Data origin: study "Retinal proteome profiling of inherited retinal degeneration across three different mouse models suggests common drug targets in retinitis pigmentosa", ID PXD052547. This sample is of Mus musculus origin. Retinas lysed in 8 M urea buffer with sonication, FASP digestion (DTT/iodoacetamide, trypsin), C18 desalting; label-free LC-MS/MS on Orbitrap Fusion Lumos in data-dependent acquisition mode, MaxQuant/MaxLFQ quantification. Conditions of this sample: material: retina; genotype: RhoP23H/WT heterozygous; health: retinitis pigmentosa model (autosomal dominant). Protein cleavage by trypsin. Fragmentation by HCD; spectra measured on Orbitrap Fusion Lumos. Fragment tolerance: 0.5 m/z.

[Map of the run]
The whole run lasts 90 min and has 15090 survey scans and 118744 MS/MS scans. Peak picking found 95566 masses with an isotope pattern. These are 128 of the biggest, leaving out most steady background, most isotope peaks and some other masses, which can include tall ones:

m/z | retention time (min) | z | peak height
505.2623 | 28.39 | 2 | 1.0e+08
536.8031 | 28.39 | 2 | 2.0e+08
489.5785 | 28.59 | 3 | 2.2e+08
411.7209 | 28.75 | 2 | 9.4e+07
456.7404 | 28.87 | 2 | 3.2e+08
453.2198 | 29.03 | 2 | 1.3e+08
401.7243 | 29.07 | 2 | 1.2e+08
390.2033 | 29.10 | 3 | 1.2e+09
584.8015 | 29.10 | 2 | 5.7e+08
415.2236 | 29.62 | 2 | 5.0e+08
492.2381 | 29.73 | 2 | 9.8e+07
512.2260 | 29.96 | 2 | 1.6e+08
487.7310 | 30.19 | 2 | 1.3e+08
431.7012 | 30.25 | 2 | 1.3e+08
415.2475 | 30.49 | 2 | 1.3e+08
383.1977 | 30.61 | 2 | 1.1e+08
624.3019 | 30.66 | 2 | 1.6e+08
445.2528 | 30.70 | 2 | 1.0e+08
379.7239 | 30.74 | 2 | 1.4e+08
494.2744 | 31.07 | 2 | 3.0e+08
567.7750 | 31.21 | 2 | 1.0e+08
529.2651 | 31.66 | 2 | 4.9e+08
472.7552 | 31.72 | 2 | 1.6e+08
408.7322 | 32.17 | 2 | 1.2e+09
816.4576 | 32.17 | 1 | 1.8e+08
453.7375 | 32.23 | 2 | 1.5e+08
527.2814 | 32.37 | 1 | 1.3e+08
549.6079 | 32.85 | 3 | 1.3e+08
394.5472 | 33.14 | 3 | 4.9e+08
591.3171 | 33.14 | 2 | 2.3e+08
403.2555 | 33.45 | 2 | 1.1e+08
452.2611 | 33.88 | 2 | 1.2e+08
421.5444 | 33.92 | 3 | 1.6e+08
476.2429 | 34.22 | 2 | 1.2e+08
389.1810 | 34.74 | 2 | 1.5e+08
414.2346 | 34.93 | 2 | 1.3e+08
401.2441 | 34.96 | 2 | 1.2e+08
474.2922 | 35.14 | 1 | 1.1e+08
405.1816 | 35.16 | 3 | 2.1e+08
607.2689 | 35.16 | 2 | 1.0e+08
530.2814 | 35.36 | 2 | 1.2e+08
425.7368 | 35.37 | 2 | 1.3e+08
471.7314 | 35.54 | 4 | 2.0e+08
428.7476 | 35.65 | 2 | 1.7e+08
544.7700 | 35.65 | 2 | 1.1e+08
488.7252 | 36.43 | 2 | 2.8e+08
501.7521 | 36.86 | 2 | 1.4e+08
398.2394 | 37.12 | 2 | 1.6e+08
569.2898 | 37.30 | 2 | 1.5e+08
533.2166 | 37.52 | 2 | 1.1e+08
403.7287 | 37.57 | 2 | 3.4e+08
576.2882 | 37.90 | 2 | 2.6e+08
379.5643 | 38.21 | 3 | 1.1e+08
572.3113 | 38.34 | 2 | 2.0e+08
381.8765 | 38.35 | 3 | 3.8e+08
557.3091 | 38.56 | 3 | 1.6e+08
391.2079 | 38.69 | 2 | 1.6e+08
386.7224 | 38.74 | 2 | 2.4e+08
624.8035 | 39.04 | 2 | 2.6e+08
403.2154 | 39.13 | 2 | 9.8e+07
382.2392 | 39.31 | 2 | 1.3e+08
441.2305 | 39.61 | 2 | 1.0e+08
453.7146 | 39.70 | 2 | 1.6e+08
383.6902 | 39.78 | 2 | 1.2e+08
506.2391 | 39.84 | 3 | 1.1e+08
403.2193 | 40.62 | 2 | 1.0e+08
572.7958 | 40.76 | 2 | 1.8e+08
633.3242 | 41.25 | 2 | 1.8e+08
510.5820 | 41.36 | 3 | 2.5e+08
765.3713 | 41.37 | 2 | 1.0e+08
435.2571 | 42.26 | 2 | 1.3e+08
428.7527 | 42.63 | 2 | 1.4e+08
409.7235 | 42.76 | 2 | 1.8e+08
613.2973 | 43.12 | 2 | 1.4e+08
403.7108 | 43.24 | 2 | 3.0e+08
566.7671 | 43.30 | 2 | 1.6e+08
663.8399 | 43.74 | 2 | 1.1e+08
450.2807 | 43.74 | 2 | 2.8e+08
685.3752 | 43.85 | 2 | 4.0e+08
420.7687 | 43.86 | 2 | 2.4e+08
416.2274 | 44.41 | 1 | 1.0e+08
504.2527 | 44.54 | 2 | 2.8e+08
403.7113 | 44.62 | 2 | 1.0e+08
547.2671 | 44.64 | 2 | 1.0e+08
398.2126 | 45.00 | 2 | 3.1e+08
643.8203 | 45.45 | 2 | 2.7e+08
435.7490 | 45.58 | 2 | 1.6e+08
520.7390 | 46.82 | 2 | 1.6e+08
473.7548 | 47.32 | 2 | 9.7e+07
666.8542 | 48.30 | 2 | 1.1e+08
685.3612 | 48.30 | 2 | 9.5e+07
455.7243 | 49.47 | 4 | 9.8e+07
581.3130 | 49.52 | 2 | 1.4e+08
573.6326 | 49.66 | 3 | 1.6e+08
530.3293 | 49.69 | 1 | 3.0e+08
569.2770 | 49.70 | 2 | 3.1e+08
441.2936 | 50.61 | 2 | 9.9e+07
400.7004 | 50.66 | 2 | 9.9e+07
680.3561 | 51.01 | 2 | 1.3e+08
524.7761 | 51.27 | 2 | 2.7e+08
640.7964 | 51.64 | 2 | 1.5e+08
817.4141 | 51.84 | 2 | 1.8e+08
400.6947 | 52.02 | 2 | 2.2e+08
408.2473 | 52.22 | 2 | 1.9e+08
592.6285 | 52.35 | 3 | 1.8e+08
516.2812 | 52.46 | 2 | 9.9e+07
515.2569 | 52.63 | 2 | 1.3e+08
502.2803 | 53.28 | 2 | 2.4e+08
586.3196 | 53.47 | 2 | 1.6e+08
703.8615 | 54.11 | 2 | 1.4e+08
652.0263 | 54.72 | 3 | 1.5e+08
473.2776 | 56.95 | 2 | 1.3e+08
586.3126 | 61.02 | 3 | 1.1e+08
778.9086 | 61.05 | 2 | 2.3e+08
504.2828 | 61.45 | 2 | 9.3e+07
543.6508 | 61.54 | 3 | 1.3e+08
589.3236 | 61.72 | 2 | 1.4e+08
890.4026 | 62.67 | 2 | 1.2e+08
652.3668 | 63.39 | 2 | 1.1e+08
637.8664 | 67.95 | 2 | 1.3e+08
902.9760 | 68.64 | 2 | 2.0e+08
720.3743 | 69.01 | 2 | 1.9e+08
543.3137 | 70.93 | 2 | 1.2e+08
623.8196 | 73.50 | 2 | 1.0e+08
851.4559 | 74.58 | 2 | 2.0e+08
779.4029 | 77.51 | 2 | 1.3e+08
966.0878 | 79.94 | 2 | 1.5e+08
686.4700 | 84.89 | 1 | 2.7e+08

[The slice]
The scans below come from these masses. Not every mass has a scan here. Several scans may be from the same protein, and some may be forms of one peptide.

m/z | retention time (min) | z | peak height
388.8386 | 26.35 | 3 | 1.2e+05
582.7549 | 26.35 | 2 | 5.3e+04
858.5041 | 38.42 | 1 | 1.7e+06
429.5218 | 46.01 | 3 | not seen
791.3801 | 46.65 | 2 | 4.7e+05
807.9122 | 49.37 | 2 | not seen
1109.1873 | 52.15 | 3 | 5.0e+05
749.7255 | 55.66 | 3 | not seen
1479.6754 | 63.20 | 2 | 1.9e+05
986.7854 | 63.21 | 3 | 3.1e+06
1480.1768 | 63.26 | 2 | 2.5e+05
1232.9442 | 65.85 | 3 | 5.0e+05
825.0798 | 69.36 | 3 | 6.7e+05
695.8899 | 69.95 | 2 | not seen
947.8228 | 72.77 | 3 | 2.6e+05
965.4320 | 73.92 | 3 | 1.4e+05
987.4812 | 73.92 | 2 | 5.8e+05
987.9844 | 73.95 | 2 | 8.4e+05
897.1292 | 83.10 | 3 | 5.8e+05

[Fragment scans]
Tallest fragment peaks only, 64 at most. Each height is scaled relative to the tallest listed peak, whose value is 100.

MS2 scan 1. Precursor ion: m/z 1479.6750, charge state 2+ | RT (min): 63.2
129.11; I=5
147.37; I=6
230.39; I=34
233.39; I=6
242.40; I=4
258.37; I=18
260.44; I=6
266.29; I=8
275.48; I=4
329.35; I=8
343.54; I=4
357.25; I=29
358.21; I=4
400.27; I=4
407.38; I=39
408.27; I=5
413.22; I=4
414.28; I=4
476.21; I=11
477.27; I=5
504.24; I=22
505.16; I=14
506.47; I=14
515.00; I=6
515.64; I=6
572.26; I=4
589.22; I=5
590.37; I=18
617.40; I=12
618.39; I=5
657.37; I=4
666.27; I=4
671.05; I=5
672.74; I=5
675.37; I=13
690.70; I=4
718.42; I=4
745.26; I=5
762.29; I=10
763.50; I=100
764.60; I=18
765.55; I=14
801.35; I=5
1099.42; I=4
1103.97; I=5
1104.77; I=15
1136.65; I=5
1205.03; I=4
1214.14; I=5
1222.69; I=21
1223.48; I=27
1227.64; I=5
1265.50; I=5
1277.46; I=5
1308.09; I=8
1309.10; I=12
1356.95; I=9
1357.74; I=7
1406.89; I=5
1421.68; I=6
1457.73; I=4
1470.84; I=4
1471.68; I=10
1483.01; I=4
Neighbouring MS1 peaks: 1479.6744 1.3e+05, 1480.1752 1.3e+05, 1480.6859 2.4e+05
Peaks accounted for: 147.37 y1; 260.44 y2; 407.38 y3; 506.47 y4; 763.50 y6; 1136.65 y10; 1356.95 y12; 1099.42 y20 2+; 1222.69 y22 2+; 230.39 b2; 400.27 b4; 675.37 b6; 762.29 b7; 1104.77 b11; 129.11 y1-H2O; 242.40 y2-H2O; 657.37 b6-H2O; 745.26 b7-NH3; 801.35 b8-H2O; 1421.68 b14-H2O; 1470.84 precursor-H2O 2+; 408.27 y3 13C; 764.60 y6 13C
Call: TQLGDC(cam)SGIGDPTHYGYSTGQPC(cam)VFIK
Reliability: very strong
Source protein: Sodium/potassium-transporting ATPase subunit beta-2 (Atp1b2, P14231)

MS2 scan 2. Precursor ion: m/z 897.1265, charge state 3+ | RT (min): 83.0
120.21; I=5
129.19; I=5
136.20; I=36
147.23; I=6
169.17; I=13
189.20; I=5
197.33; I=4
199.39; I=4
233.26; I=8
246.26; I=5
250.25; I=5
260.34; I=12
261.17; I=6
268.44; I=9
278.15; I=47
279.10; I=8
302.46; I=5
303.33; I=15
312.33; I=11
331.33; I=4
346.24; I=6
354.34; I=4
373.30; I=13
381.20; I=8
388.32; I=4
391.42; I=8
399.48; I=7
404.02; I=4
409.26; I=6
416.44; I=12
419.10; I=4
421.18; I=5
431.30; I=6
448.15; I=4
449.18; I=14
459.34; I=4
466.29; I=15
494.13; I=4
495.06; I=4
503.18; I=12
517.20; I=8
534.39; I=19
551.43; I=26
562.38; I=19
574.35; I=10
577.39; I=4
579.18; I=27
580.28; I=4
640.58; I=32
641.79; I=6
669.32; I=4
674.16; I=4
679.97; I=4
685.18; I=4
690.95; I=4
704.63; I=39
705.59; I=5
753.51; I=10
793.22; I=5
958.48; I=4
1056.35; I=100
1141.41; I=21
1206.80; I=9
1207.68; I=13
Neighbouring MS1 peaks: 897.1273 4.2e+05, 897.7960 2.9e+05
Peaks accounted for: 147.23 y1; 260.34 y2; 373.30 y3; 640.58 y6; 753.51 y7; 416.44 y11 3+; 1056.35 y18 2+; 704.63 y18 3+; 1141.41 y20 2+; 278.15 b2; 409.26 b3; 466.29 b4; 579.18 b5; 129.19 y1-H2O; 448.15 b4-H2O; 449.18 b4-NH3; 562.38 b5-NH3; 250.25 a2; 381.20 a3; 1206.80 y21 2+ or b21-H2O 2+; 120.21 F immonium; 136.20 Y immonium; 580.28 b5 13C
Call: YNMGLPVDFDQYNELHLPAVILK
Reliability: very strong
Source protein: Rho GTPase-activating protein 1 (Arhgap1, Q5FWK3)

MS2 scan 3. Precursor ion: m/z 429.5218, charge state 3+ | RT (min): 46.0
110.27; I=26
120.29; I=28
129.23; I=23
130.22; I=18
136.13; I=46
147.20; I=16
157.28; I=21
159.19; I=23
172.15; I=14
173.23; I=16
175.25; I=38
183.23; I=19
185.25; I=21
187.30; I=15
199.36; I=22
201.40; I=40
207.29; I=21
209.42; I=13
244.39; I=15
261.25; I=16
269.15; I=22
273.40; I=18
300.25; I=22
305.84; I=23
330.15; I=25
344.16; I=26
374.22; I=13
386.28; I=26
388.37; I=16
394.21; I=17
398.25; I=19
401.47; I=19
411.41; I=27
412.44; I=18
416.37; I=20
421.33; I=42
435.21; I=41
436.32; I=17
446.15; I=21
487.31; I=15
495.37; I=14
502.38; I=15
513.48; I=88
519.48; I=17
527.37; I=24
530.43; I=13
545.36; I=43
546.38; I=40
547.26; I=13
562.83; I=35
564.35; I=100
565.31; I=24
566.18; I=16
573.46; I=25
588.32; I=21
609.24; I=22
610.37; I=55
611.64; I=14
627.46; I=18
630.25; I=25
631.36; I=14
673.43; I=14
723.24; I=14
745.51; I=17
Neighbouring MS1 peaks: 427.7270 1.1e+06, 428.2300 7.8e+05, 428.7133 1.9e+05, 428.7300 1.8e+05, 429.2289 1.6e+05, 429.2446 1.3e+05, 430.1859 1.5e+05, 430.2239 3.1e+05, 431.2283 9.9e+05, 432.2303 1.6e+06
Peaks accounted for: 175.25 y1; 435.21 y3; 564.35 y4; 269.15 b2; 398.25 b3; 610.37 b5; 305.84 b5 2+; 436.32 y3 13C; 565.31 y4 13C
Call: HMEDPLEMER
Reliability: very strong
Source protein: Cytoglobin (Cygb, Q9CX80)

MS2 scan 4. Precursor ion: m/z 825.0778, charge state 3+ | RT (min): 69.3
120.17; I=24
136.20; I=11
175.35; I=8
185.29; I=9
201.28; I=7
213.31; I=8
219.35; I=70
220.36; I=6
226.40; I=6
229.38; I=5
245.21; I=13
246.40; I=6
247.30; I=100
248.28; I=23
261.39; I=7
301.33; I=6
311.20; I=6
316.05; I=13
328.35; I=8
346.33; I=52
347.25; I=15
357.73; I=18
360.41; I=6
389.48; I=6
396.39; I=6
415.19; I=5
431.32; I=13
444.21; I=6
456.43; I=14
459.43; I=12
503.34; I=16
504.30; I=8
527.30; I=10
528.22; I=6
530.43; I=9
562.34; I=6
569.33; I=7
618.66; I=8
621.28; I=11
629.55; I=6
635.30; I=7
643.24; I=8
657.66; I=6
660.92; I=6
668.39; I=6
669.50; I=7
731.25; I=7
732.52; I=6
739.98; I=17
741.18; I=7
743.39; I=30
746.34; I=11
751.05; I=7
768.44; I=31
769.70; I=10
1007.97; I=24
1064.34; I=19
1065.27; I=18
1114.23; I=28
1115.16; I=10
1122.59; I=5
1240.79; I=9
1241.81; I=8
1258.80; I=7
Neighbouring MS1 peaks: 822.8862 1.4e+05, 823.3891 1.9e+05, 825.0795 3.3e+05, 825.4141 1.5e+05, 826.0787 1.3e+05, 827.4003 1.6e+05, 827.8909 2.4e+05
Peaks accounted for: 175.35 y1; 503.34 y4; 746.34 y6; 621.28 y11 2+; 1007.97 y18 2+; 1114.23 y20 2+; 247.30 b2; 346.33 b3; 459.43 b4; 328.35 b3-H2O; 219.35 a2; 743.39 y13 2+ or y20 3+; 120.17 F immonium
Call: VFVLDEADVMIATQ(deam)GHQDQSIR
Reliability: moderate
Runners-up: VFVLDEADVMIATQGHQDQSIR as its M+1 isotope (very weak); VFVLDEADVMIATQGHQ(deam)DQSIR (very weak)
Source protein: ATP-dependent RNA helicase DDX19A (Ddx19a, Q61655), if the peptide is right

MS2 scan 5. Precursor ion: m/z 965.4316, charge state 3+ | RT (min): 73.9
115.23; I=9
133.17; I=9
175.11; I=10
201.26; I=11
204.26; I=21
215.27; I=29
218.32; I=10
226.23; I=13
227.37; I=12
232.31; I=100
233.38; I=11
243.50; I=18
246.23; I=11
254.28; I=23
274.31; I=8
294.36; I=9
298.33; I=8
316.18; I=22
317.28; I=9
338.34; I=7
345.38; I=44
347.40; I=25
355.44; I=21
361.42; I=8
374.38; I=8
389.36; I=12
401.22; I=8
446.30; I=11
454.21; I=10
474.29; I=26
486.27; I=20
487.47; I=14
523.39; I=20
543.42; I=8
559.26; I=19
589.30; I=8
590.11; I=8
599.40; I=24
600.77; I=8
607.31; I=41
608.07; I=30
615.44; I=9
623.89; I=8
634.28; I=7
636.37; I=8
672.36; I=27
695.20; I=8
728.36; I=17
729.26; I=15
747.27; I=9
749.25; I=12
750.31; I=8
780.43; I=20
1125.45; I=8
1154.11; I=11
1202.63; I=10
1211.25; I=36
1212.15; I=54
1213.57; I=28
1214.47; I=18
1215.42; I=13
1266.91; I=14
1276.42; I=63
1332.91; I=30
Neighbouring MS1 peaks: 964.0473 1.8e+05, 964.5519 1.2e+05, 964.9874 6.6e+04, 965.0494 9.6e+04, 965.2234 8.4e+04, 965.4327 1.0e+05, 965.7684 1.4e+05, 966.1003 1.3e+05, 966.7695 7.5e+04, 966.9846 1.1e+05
Peaks accounted for: 218.32 y2; 355.44 y3; 486.27 y4; 599.40 y5; 728.36 y6; 1213.57 y10; 607.31 y10 2+; 780.43 y13 2+; 1125.45 y19 2+; 1211.25 y21 2+; 232.31 b2; 345.38 b3; 474.29 b4; 589.30 b5; 747.27 b7; 201.26 y2-NH3; 338.34 y3-NH3; 204.26 a2; 446.30 a4; 1214.47 y10 13C
Call: AC(cam)IEN(deam)GTSC(cam)IDIC(cam)GEPQFLELMHAK
Reliability: strong
Source protein: Saccharopine dehydrogenase-like oxidoreductase (Sccpdh, Q8R127)

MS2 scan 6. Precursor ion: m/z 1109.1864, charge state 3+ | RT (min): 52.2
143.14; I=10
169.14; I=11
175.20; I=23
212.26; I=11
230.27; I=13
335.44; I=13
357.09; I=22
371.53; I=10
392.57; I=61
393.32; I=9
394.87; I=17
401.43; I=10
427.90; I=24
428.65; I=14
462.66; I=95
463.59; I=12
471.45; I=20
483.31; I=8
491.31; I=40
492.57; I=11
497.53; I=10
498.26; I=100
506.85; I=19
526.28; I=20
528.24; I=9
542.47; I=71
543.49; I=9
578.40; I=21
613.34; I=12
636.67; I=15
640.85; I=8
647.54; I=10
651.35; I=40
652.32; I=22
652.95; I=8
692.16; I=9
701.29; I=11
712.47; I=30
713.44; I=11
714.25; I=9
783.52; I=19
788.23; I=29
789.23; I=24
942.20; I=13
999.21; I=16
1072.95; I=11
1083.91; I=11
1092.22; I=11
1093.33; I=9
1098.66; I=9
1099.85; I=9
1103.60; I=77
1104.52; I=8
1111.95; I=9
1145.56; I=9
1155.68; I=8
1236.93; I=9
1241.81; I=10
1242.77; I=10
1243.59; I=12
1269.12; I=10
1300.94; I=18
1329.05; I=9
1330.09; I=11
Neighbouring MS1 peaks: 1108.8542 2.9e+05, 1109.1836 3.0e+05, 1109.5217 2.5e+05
Peaks accounted for: 175.20 y1; 491.31 y4; 651.35 y5; 394.87 y6 2+; 999.21 y19 2+; 483.31 b5; 712.47 b8; 783.52 b9; 392.57 b9 2+; 427.90 b10 2+; 471.45 b11 2+; 506.85 b12 2+; 542.47 b13 2+; 1241.81 b15; 1269.12 b29 2+; 652.32 y5 13C
Call: RPAASSAAAASAAASSPAGGGGEAQELLEHC(cam)GVC(cam)R as its M+1 isotope
Reliability: moderate
Runners-up: RPAASSAAAASAAASSPAGGGGEAQ(deam)ELLEHC(cam)GVC(cam)R (very weak)
The 1 Da shift has two readings: isotope or deamidation.
Source protein: Transcription intermediary factor 1-beta (Trim28, Q62318)

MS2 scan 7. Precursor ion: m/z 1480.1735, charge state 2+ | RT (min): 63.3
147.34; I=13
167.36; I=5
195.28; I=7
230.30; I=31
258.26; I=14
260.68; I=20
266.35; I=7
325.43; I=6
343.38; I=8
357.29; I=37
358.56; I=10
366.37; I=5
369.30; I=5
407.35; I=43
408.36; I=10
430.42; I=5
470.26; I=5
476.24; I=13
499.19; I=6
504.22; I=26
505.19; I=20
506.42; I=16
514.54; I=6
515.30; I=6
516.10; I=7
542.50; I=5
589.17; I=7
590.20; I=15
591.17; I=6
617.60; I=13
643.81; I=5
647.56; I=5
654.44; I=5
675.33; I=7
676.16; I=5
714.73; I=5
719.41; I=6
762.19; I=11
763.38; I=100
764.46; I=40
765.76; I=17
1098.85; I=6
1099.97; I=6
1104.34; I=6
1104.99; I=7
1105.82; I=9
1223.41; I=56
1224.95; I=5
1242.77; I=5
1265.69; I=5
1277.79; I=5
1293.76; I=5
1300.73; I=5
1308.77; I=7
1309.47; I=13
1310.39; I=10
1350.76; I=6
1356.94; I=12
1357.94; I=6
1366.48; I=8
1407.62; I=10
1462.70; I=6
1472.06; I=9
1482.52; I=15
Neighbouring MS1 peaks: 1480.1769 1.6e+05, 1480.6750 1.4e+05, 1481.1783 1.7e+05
Peaks accounted for: 147.34 y1; 407.35 y3; 763.38 y6; 1356.94 y12; 1308.77 y24 2+; 230.30 b2; 343.38 b3; 515.30 b5; 675.33 b6; 762.19 b7; 325.43 b3-H2O; 647.56 a6; 408.36 y3 13C; 764.46 y6 13C; 1357.94 y12 13C
Call: TQLGDC(cam)SGIGDPTHYGYSTGQPC(cam)VFIK as its M+1 isotope
Reliability: moderate
Runners-up: TQLGDC(cam)SGIGDPTHYGYSTGQ(deam)PC(cam)VFIK (very weak)
The 1 Da shift has two readings: isotope or deamidation.
Source protein: Sodium/potassium-transporting ATPase subunit beta-2 (Atp1b2, P14231)

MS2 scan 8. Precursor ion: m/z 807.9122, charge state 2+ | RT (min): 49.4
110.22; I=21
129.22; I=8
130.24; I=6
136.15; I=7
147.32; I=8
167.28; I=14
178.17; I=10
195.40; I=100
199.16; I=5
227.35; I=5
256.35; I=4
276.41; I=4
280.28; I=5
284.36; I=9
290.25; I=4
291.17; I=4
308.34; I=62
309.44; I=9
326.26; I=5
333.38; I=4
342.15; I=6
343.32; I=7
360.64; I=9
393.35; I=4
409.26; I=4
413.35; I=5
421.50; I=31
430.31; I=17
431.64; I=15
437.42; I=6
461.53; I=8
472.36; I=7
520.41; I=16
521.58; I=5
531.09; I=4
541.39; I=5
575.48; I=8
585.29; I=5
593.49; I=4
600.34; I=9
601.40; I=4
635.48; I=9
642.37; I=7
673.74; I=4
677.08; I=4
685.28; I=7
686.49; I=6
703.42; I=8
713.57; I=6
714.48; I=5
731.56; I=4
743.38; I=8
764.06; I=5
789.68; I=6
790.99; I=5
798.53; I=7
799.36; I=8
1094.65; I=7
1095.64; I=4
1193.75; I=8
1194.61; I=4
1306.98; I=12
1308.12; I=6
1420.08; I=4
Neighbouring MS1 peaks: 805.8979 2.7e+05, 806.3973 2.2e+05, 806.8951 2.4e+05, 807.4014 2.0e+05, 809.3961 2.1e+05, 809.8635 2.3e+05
Peaks accounted for: 147.32 y1; 360.64 y3; 461.53 y4; 575.48 y5; 703.42 y6; 1094.65 y9; 1193.75 y10; 1306.98 y11; 1420.08 y12; 195.40 b2; 308.34 b3; 421.50 b4; 520.41 b5; 635.48 b6; 129.22 y1-H2O; 343.32 y3-NH3; 178.17 b2-NH3; 290.25 b3-H2O; 167.28 a2; 280.28 a3; 393.35 a4; 110.22 H immonium; 521.58 b5 13C; 1095.64 y9 13C; 1194.61 y10 13C; 1308.12 y11 13C
Call: GHILVDEFQNTNVK as its M+1 isotope
Reliability: moderate
Runners-up: GHILVDEFQ(deam)NTNVK (very weak)
The 1 Da shift has two readings: isotope or deamidation.
Source protein: Glutathione reductase, mitochondrial (Gsr, P47791)

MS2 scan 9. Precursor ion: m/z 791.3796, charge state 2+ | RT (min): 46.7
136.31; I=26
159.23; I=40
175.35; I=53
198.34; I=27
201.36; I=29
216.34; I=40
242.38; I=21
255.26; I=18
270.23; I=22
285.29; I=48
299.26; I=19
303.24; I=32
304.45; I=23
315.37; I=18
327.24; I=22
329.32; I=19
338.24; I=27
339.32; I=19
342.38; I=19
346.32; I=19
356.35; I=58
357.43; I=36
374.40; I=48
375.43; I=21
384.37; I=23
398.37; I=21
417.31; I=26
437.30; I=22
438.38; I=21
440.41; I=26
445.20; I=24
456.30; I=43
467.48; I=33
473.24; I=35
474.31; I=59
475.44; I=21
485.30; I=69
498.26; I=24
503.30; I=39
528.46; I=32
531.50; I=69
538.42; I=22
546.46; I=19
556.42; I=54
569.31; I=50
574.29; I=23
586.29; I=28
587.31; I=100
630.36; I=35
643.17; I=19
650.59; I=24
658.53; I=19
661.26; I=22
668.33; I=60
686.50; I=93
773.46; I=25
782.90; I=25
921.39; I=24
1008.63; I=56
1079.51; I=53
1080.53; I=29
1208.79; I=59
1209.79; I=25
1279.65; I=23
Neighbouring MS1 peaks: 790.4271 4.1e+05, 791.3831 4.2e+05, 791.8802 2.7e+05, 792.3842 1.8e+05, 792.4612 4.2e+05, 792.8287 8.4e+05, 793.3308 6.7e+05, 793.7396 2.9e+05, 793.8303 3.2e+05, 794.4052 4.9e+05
Peaks accounted for: 175.35 y1; 417.31 y3; 531.50 y4; 630.36 y5; 921.39 y8; 1008.63 y9; 1079.51 y10; 1208.79 y11; 1279.65 y12; 159.23 b2; 216.34 b3; 303.24 b4; 374.40 b5; 503.30 b6; 574.29 b7; 661.26 b8; 198.34 b3-H2O; 285.29 b4-H2O; 356.35 b5-H2O; 485.30 b6-H2O; 556.42 b7-H2O; 346.32 a5; 546.46 a7; 136.31 Y immonium; 1080.53 y10 13C; 1209.79 y11 13C
Call: TGGSAEASGAYVNLER
Reliability: very strong
Source protein: Leucine-rich repeat, immunoglobulin-like domain and transmembrane domain-containing protein 1 (Lrit1, Q8K099)

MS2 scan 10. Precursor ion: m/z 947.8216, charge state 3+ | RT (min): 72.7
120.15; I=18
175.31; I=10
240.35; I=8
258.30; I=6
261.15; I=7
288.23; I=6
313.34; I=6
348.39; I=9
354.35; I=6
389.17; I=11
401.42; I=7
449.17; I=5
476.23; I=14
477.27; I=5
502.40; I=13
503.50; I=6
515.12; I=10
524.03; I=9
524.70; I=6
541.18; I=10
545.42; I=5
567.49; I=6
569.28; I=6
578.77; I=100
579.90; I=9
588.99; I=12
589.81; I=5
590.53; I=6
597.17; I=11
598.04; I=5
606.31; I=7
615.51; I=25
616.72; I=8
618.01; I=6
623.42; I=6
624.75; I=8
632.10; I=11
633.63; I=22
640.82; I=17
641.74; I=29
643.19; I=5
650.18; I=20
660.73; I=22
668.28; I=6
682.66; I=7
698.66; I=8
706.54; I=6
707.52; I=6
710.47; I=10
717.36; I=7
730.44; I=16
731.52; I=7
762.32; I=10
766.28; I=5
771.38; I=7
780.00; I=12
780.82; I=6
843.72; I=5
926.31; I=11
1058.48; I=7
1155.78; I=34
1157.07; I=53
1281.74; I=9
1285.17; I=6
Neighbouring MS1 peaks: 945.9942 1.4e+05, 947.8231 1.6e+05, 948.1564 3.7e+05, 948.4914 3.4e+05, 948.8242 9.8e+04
Peaks accounted for: 175.31 y1; 288.23 y2; 401.42 y3; 502.40 y4; 615.51 y5; 730.44 y6; 843.72 y7; 1155.78 y11; 578.77 y11 2+; 348.39 b3; 476.23 b4; 650.18 b12 2+; 780.00 b14 2+; 1281.74 b12-NH3; 120.15 F immonium; 477.27 b4 13C; 731.52 y6 13C
Call: PLHQLATDSTFSMEQPGGTLDLTLIR
Reliability: very strong
Source protein: Transcription intermediary factor 1-beta (Trim28, Q62318)

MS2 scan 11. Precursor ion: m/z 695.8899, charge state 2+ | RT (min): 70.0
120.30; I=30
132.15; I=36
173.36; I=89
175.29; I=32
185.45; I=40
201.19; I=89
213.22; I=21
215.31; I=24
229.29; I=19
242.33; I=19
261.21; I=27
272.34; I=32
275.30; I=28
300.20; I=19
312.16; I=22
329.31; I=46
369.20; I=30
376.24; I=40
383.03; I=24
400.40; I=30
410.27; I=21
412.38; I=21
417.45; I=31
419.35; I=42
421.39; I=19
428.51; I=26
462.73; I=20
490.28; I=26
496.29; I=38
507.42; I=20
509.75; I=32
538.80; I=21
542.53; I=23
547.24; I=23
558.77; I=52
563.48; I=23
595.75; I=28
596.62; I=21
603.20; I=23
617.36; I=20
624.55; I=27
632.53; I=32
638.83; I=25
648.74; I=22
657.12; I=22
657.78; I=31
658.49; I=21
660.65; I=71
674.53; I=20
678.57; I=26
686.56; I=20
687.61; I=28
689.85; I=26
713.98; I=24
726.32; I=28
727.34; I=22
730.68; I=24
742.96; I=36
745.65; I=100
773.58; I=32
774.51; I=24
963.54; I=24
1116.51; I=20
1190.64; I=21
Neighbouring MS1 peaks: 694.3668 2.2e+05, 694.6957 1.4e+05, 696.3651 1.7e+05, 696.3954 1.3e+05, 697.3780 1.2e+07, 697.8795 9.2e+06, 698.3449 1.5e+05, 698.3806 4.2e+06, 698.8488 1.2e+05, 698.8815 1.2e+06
Peaks accounted for: 175.29 y1; 417.45 y3; 658.49 y5; 745.65 y6; 963.54 y8; 201.19 b2; 272.34 b3; 329.31 b4; 428.51 b5; 173.36 a2; 400.40 a5 or y3-NH3; 120.30 F immonium
Call: SLAGVAFSQLELR
Reliability: very strong
Source protein: Leucine-rich repeat, immunoglobulin-like domain and transmembrane domain-containing protein 1 (Lrit1, Q8K099)

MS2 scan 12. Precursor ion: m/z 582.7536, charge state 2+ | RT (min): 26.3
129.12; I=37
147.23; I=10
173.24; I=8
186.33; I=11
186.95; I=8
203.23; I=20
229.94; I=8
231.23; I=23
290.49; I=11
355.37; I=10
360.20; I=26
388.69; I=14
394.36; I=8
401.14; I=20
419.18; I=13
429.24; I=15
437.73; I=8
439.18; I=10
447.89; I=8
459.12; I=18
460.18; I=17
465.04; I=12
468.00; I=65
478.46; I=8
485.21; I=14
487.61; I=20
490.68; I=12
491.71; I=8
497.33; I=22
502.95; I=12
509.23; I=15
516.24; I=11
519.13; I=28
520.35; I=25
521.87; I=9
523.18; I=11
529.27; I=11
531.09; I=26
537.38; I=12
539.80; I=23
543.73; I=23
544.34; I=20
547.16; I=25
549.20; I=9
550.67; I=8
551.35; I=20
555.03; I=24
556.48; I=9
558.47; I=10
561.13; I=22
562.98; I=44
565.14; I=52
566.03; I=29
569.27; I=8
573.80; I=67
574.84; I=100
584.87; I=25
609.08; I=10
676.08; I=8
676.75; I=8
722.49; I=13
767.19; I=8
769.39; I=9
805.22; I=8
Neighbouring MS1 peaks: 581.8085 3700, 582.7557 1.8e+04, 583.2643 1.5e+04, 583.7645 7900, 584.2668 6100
Peaks accounted for: 419.18 y3; 547.16 y4; 805.22 y6; 468.00 y7 2+; 231.23 b2; 360.20 b3; 203.23 a2; 573.80 precursor-H2O 2+
Call: TEEEEKEDR
Reliability: very strong
Source protein: ATP-dependent RNA helicase DDX19A (Ddx19a, Q61655)

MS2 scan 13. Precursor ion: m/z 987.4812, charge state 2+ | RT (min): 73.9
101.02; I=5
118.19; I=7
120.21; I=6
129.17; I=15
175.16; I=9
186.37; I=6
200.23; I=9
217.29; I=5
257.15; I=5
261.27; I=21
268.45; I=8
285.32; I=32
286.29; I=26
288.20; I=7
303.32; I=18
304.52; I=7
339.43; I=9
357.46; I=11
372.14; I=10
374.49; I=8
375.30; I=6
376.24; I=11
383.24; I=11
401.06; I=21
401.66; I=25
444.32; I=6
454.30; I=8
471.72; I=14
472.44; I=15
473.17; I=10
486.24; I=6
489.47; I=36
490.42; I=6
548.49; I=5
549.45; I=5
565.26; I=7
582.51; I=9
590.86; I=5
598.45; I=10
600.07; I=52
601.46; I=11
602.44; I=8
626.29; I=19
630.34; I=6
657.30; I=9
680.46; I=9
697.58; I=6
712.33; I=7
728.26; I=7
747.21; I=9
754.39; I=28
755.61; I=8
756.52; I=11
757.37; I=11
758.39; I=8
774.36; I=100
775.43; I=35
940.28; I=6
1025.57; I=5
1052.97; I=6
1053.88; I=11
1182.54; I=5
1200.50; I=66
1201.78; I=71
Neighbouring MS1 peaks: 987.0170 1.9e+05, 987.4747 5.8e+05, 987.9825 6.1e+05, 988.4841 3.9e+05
Peaks accounted for: 118.19 y1; 175.16 y2; 303.32 y3; 774.36 y8; 261.27 b2; 626.29 b5; 754.39 b6; 1053.88 b9; 1200.50 b10; 285.32 y3-H2O; 756.52 y8-H2O; 757.37 y8-NH3; 598.45 a5; 1025.57 a9; 374.49 b3 or y4; 472.44 y5-NH3 or b4-NH3; 489.47 y5 or b4; 775.43 y8 13C
Call: FLLDHQGELFPSTDAQGV
Reliability: very strong
Source protein: Rho GTPase-activating protein 1 (Arhgap1, Q5FWK3)

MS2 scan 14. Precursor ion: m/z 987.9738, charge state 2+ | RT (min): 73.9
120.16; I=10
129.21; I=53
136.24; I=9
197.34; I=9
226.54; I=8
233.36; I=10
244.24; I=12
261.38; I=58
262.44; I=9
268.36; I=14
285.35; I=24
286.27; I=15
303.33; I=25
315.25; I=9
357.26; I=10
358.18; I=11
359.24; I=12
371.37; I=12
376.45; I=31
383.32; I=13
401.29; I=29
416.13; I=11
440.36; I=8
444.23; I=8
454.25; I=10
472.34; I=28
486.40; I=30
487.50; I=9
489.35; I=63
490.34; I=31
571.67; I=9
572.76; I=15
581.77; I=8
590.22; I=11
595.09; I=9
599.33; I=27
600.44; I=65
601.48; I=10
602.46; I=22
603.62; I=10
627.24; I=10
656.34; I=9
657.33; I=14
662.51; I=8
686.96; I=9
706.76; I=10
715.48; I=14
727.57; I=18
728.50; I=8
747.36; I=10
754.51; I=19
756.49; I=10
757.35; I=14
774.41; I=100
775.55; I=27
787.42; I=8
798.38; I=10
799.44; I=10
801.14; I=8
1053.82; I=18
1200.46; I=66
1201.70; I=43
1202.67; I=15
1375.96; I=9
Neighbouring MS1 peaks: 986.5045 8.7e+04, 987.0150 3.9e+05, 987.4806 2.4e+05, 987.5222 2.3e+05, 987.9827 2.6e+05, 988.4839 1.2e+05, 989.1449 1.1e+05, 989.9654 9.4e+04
Peaks accounted for: 303.33 y3; 590.22 y6; 774.41 y8; 261.38 b2; 754.51 b6; 1053.82 b9; 1200.46 b10; 285.35 y3-H2O; 756.49 y8-H2O; 757.35 y8-NH3; 233.36 a2; 472.34 y5-NH3 or b4-NH3; 489.35 y5 or b4; 801.14 y15 2+ or b14 2+; 775.55 y8 13C
Call: FLLDHQGELFPSTDAQGV as its M+1 isotope
Reliability: weak
Source protein: Rho GTPase-activating protein 1 (Arhgap1, Q5FWK3), if the peptide is right

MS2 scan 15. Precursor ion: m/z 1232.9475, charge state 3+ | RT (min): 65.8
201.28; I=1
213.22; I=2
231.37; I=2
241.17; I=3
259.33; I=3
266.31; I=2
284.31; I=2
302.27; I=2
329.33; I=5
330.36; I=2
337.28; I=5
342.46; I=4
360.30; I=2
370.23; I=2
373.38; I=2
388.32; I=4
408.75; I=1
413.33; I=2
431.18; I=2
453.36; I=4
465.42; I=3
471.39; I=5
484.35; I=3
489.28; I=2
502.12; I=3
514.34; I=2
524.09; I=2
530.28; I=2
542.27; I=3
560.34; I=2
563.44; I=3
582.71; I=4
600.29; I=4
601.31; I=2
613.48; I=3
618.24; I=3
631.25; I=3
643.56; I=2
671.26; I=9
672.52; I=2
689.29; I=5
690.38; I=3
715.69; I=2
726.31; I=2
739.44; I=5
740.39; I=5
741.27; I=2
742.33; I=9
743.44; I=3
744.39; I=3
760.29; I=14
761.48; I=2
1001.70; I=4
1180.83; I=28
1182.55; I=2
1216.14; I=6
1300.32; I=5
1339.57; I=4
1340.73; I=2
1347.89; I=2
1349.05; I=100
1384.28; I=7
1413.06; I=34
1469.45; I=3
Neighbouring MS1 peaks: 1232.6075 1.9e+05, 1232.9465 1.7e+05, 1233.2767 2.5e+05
Peaks accounted for: no assignments
Call: unassigned

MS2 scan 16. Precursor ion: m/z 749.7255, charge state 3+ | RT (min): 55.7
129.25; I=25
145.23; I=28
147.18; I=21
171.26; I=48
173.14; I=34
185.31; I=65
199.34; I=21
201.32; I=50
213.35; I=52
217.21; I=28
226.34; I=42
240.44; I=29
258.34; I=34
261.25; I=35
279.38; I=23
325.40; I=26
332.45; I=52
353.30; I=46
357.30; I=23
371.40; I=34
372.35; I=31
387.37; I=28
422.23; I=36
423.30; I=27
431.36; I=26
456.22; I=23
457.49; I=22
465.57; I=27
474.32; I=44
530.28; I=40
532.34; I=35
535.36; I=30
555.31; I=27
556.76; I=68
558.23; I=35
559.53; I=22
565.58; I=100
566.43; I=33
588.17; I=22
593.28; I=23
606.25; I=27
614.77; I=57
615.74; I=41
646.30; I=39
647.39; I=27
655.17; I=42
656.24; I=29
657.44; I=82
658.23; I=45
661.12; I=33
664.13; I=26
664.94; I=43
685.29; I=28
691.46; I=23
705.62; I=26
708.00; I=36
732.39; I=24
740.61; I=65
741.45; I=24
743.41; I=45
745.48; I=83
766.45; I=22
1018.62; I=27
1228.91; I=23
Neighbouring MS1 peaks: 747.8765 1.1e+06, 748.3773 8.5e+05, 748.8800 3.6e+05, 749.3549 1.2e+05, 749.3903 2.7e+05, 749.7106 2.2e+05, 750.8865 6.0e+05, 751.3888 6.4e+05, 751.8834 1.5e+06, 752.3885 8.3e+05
Peaks accounted for: 147.18 y1; 261.25 y2; 431.36 y4; 532.34 y5; 646.30 y6; 745.48 y7; 1018.62 y10; 559.53 y11 2+; 558.23 b5; 743.41 b7; 465.57 b9 2+; 565.58 b11 2+; 614.77 b12 2+; 708.00 b14 2+
Call: TKEQANAVSEAVVSSVNTVANK as its M+1 isotope
Reliability: strong
Source protein: Gamma-synuclein (Sncg, Q9Z0F7)

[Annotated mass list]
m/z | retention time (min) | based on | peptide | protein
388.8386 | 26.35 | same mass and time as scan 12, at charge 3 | TEEEEKEDR | Ddx19a
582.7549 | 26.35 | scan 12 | TEEEEKEDR | Ddx19a
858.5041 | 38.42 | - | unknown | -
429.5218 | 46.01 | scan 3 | HMEDPLEMER | Cygb
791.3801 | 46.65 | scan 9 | TGGSAEASGAYVNLER | Lrit1
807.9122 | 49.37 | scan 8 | GHILVDEFQNTNVK as its M+1 isotope (uncertain) | Gsr
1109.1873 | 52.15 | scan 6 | RPAASSAAAASAAASSPAGGGGEAQELLEHC(cam)GVC(cam)R as its M+1 isotope (uncertain) | Trim28
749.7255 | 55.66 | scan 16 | TKEQANAVSEAVVSSVNTVANK as its M+1 isotope | Sncg
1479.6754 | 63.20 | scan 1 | TQLGDC(cam)SGIGDPTHYGYSTGQPC(cam)VFIK | Atp1b2
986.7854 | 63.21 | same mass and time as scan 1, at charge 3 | TQLGDC(cam)SGIGDPTHYGYSTGQPC(cam)VFIK | Atp1b2
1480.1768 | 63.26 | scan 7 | TQLGDC(cam)SGIGDPTHYGYSTGQPC(cam)VFIK as its M+1 isotope (uncertain) | Atp1b2
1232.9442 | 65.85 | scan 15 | unknown | -
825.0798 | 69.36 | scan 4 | VFVLDEADVMIATQ(deam)GHQDQSIR (uncertain) | Ddx19a, if the peptide is right
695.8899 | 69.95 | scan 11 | SLAGVAFSQLELR | Lrit1
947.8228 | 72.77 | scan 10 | PLHQLATDSTFSMEQPGGTLDLTLIR | Trim28
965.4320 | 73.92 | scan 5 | AC(cam)IEN(deam)GTSC(cam)IDIC(cam)GEPQFLELMHAK | Sccpdh
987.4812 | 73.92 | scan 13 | FLLDHQGELFPSTDAQGV | Arhgap1
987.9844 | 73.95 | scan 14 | FLLDHQGELFPSTDAQGV as its M+1 isotope (uncertain) | Arhgap1, if the peptide is right
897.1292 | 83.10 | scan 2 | YNMGLPVDFDQYNELHLPAVILK | Arhgap1

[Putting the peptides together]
- Scans 2 and 13: 2 peptides of Rho GTPase-activating protein 1 (Arhgap1, Q5FWK3). These scans cover residues 297-319 and 422-439 of its 439 residues. Scan 14 may belong here too.
- Scans 6 and 10: 2 peptides of Transcription intermediary factor 1-beta (Trim28, Q62318). These scans cover residues 36-70 and 719-744 of its 834 residues.
- Scans 9 and 11: 2 peptides of Leucine-rich repeat, immunoglobulin-like domain and transmembrane domain-containing protein 1 (Lrit1, Q8K099). These scans cover residues 238-250 and 562-577 of its 624 residues.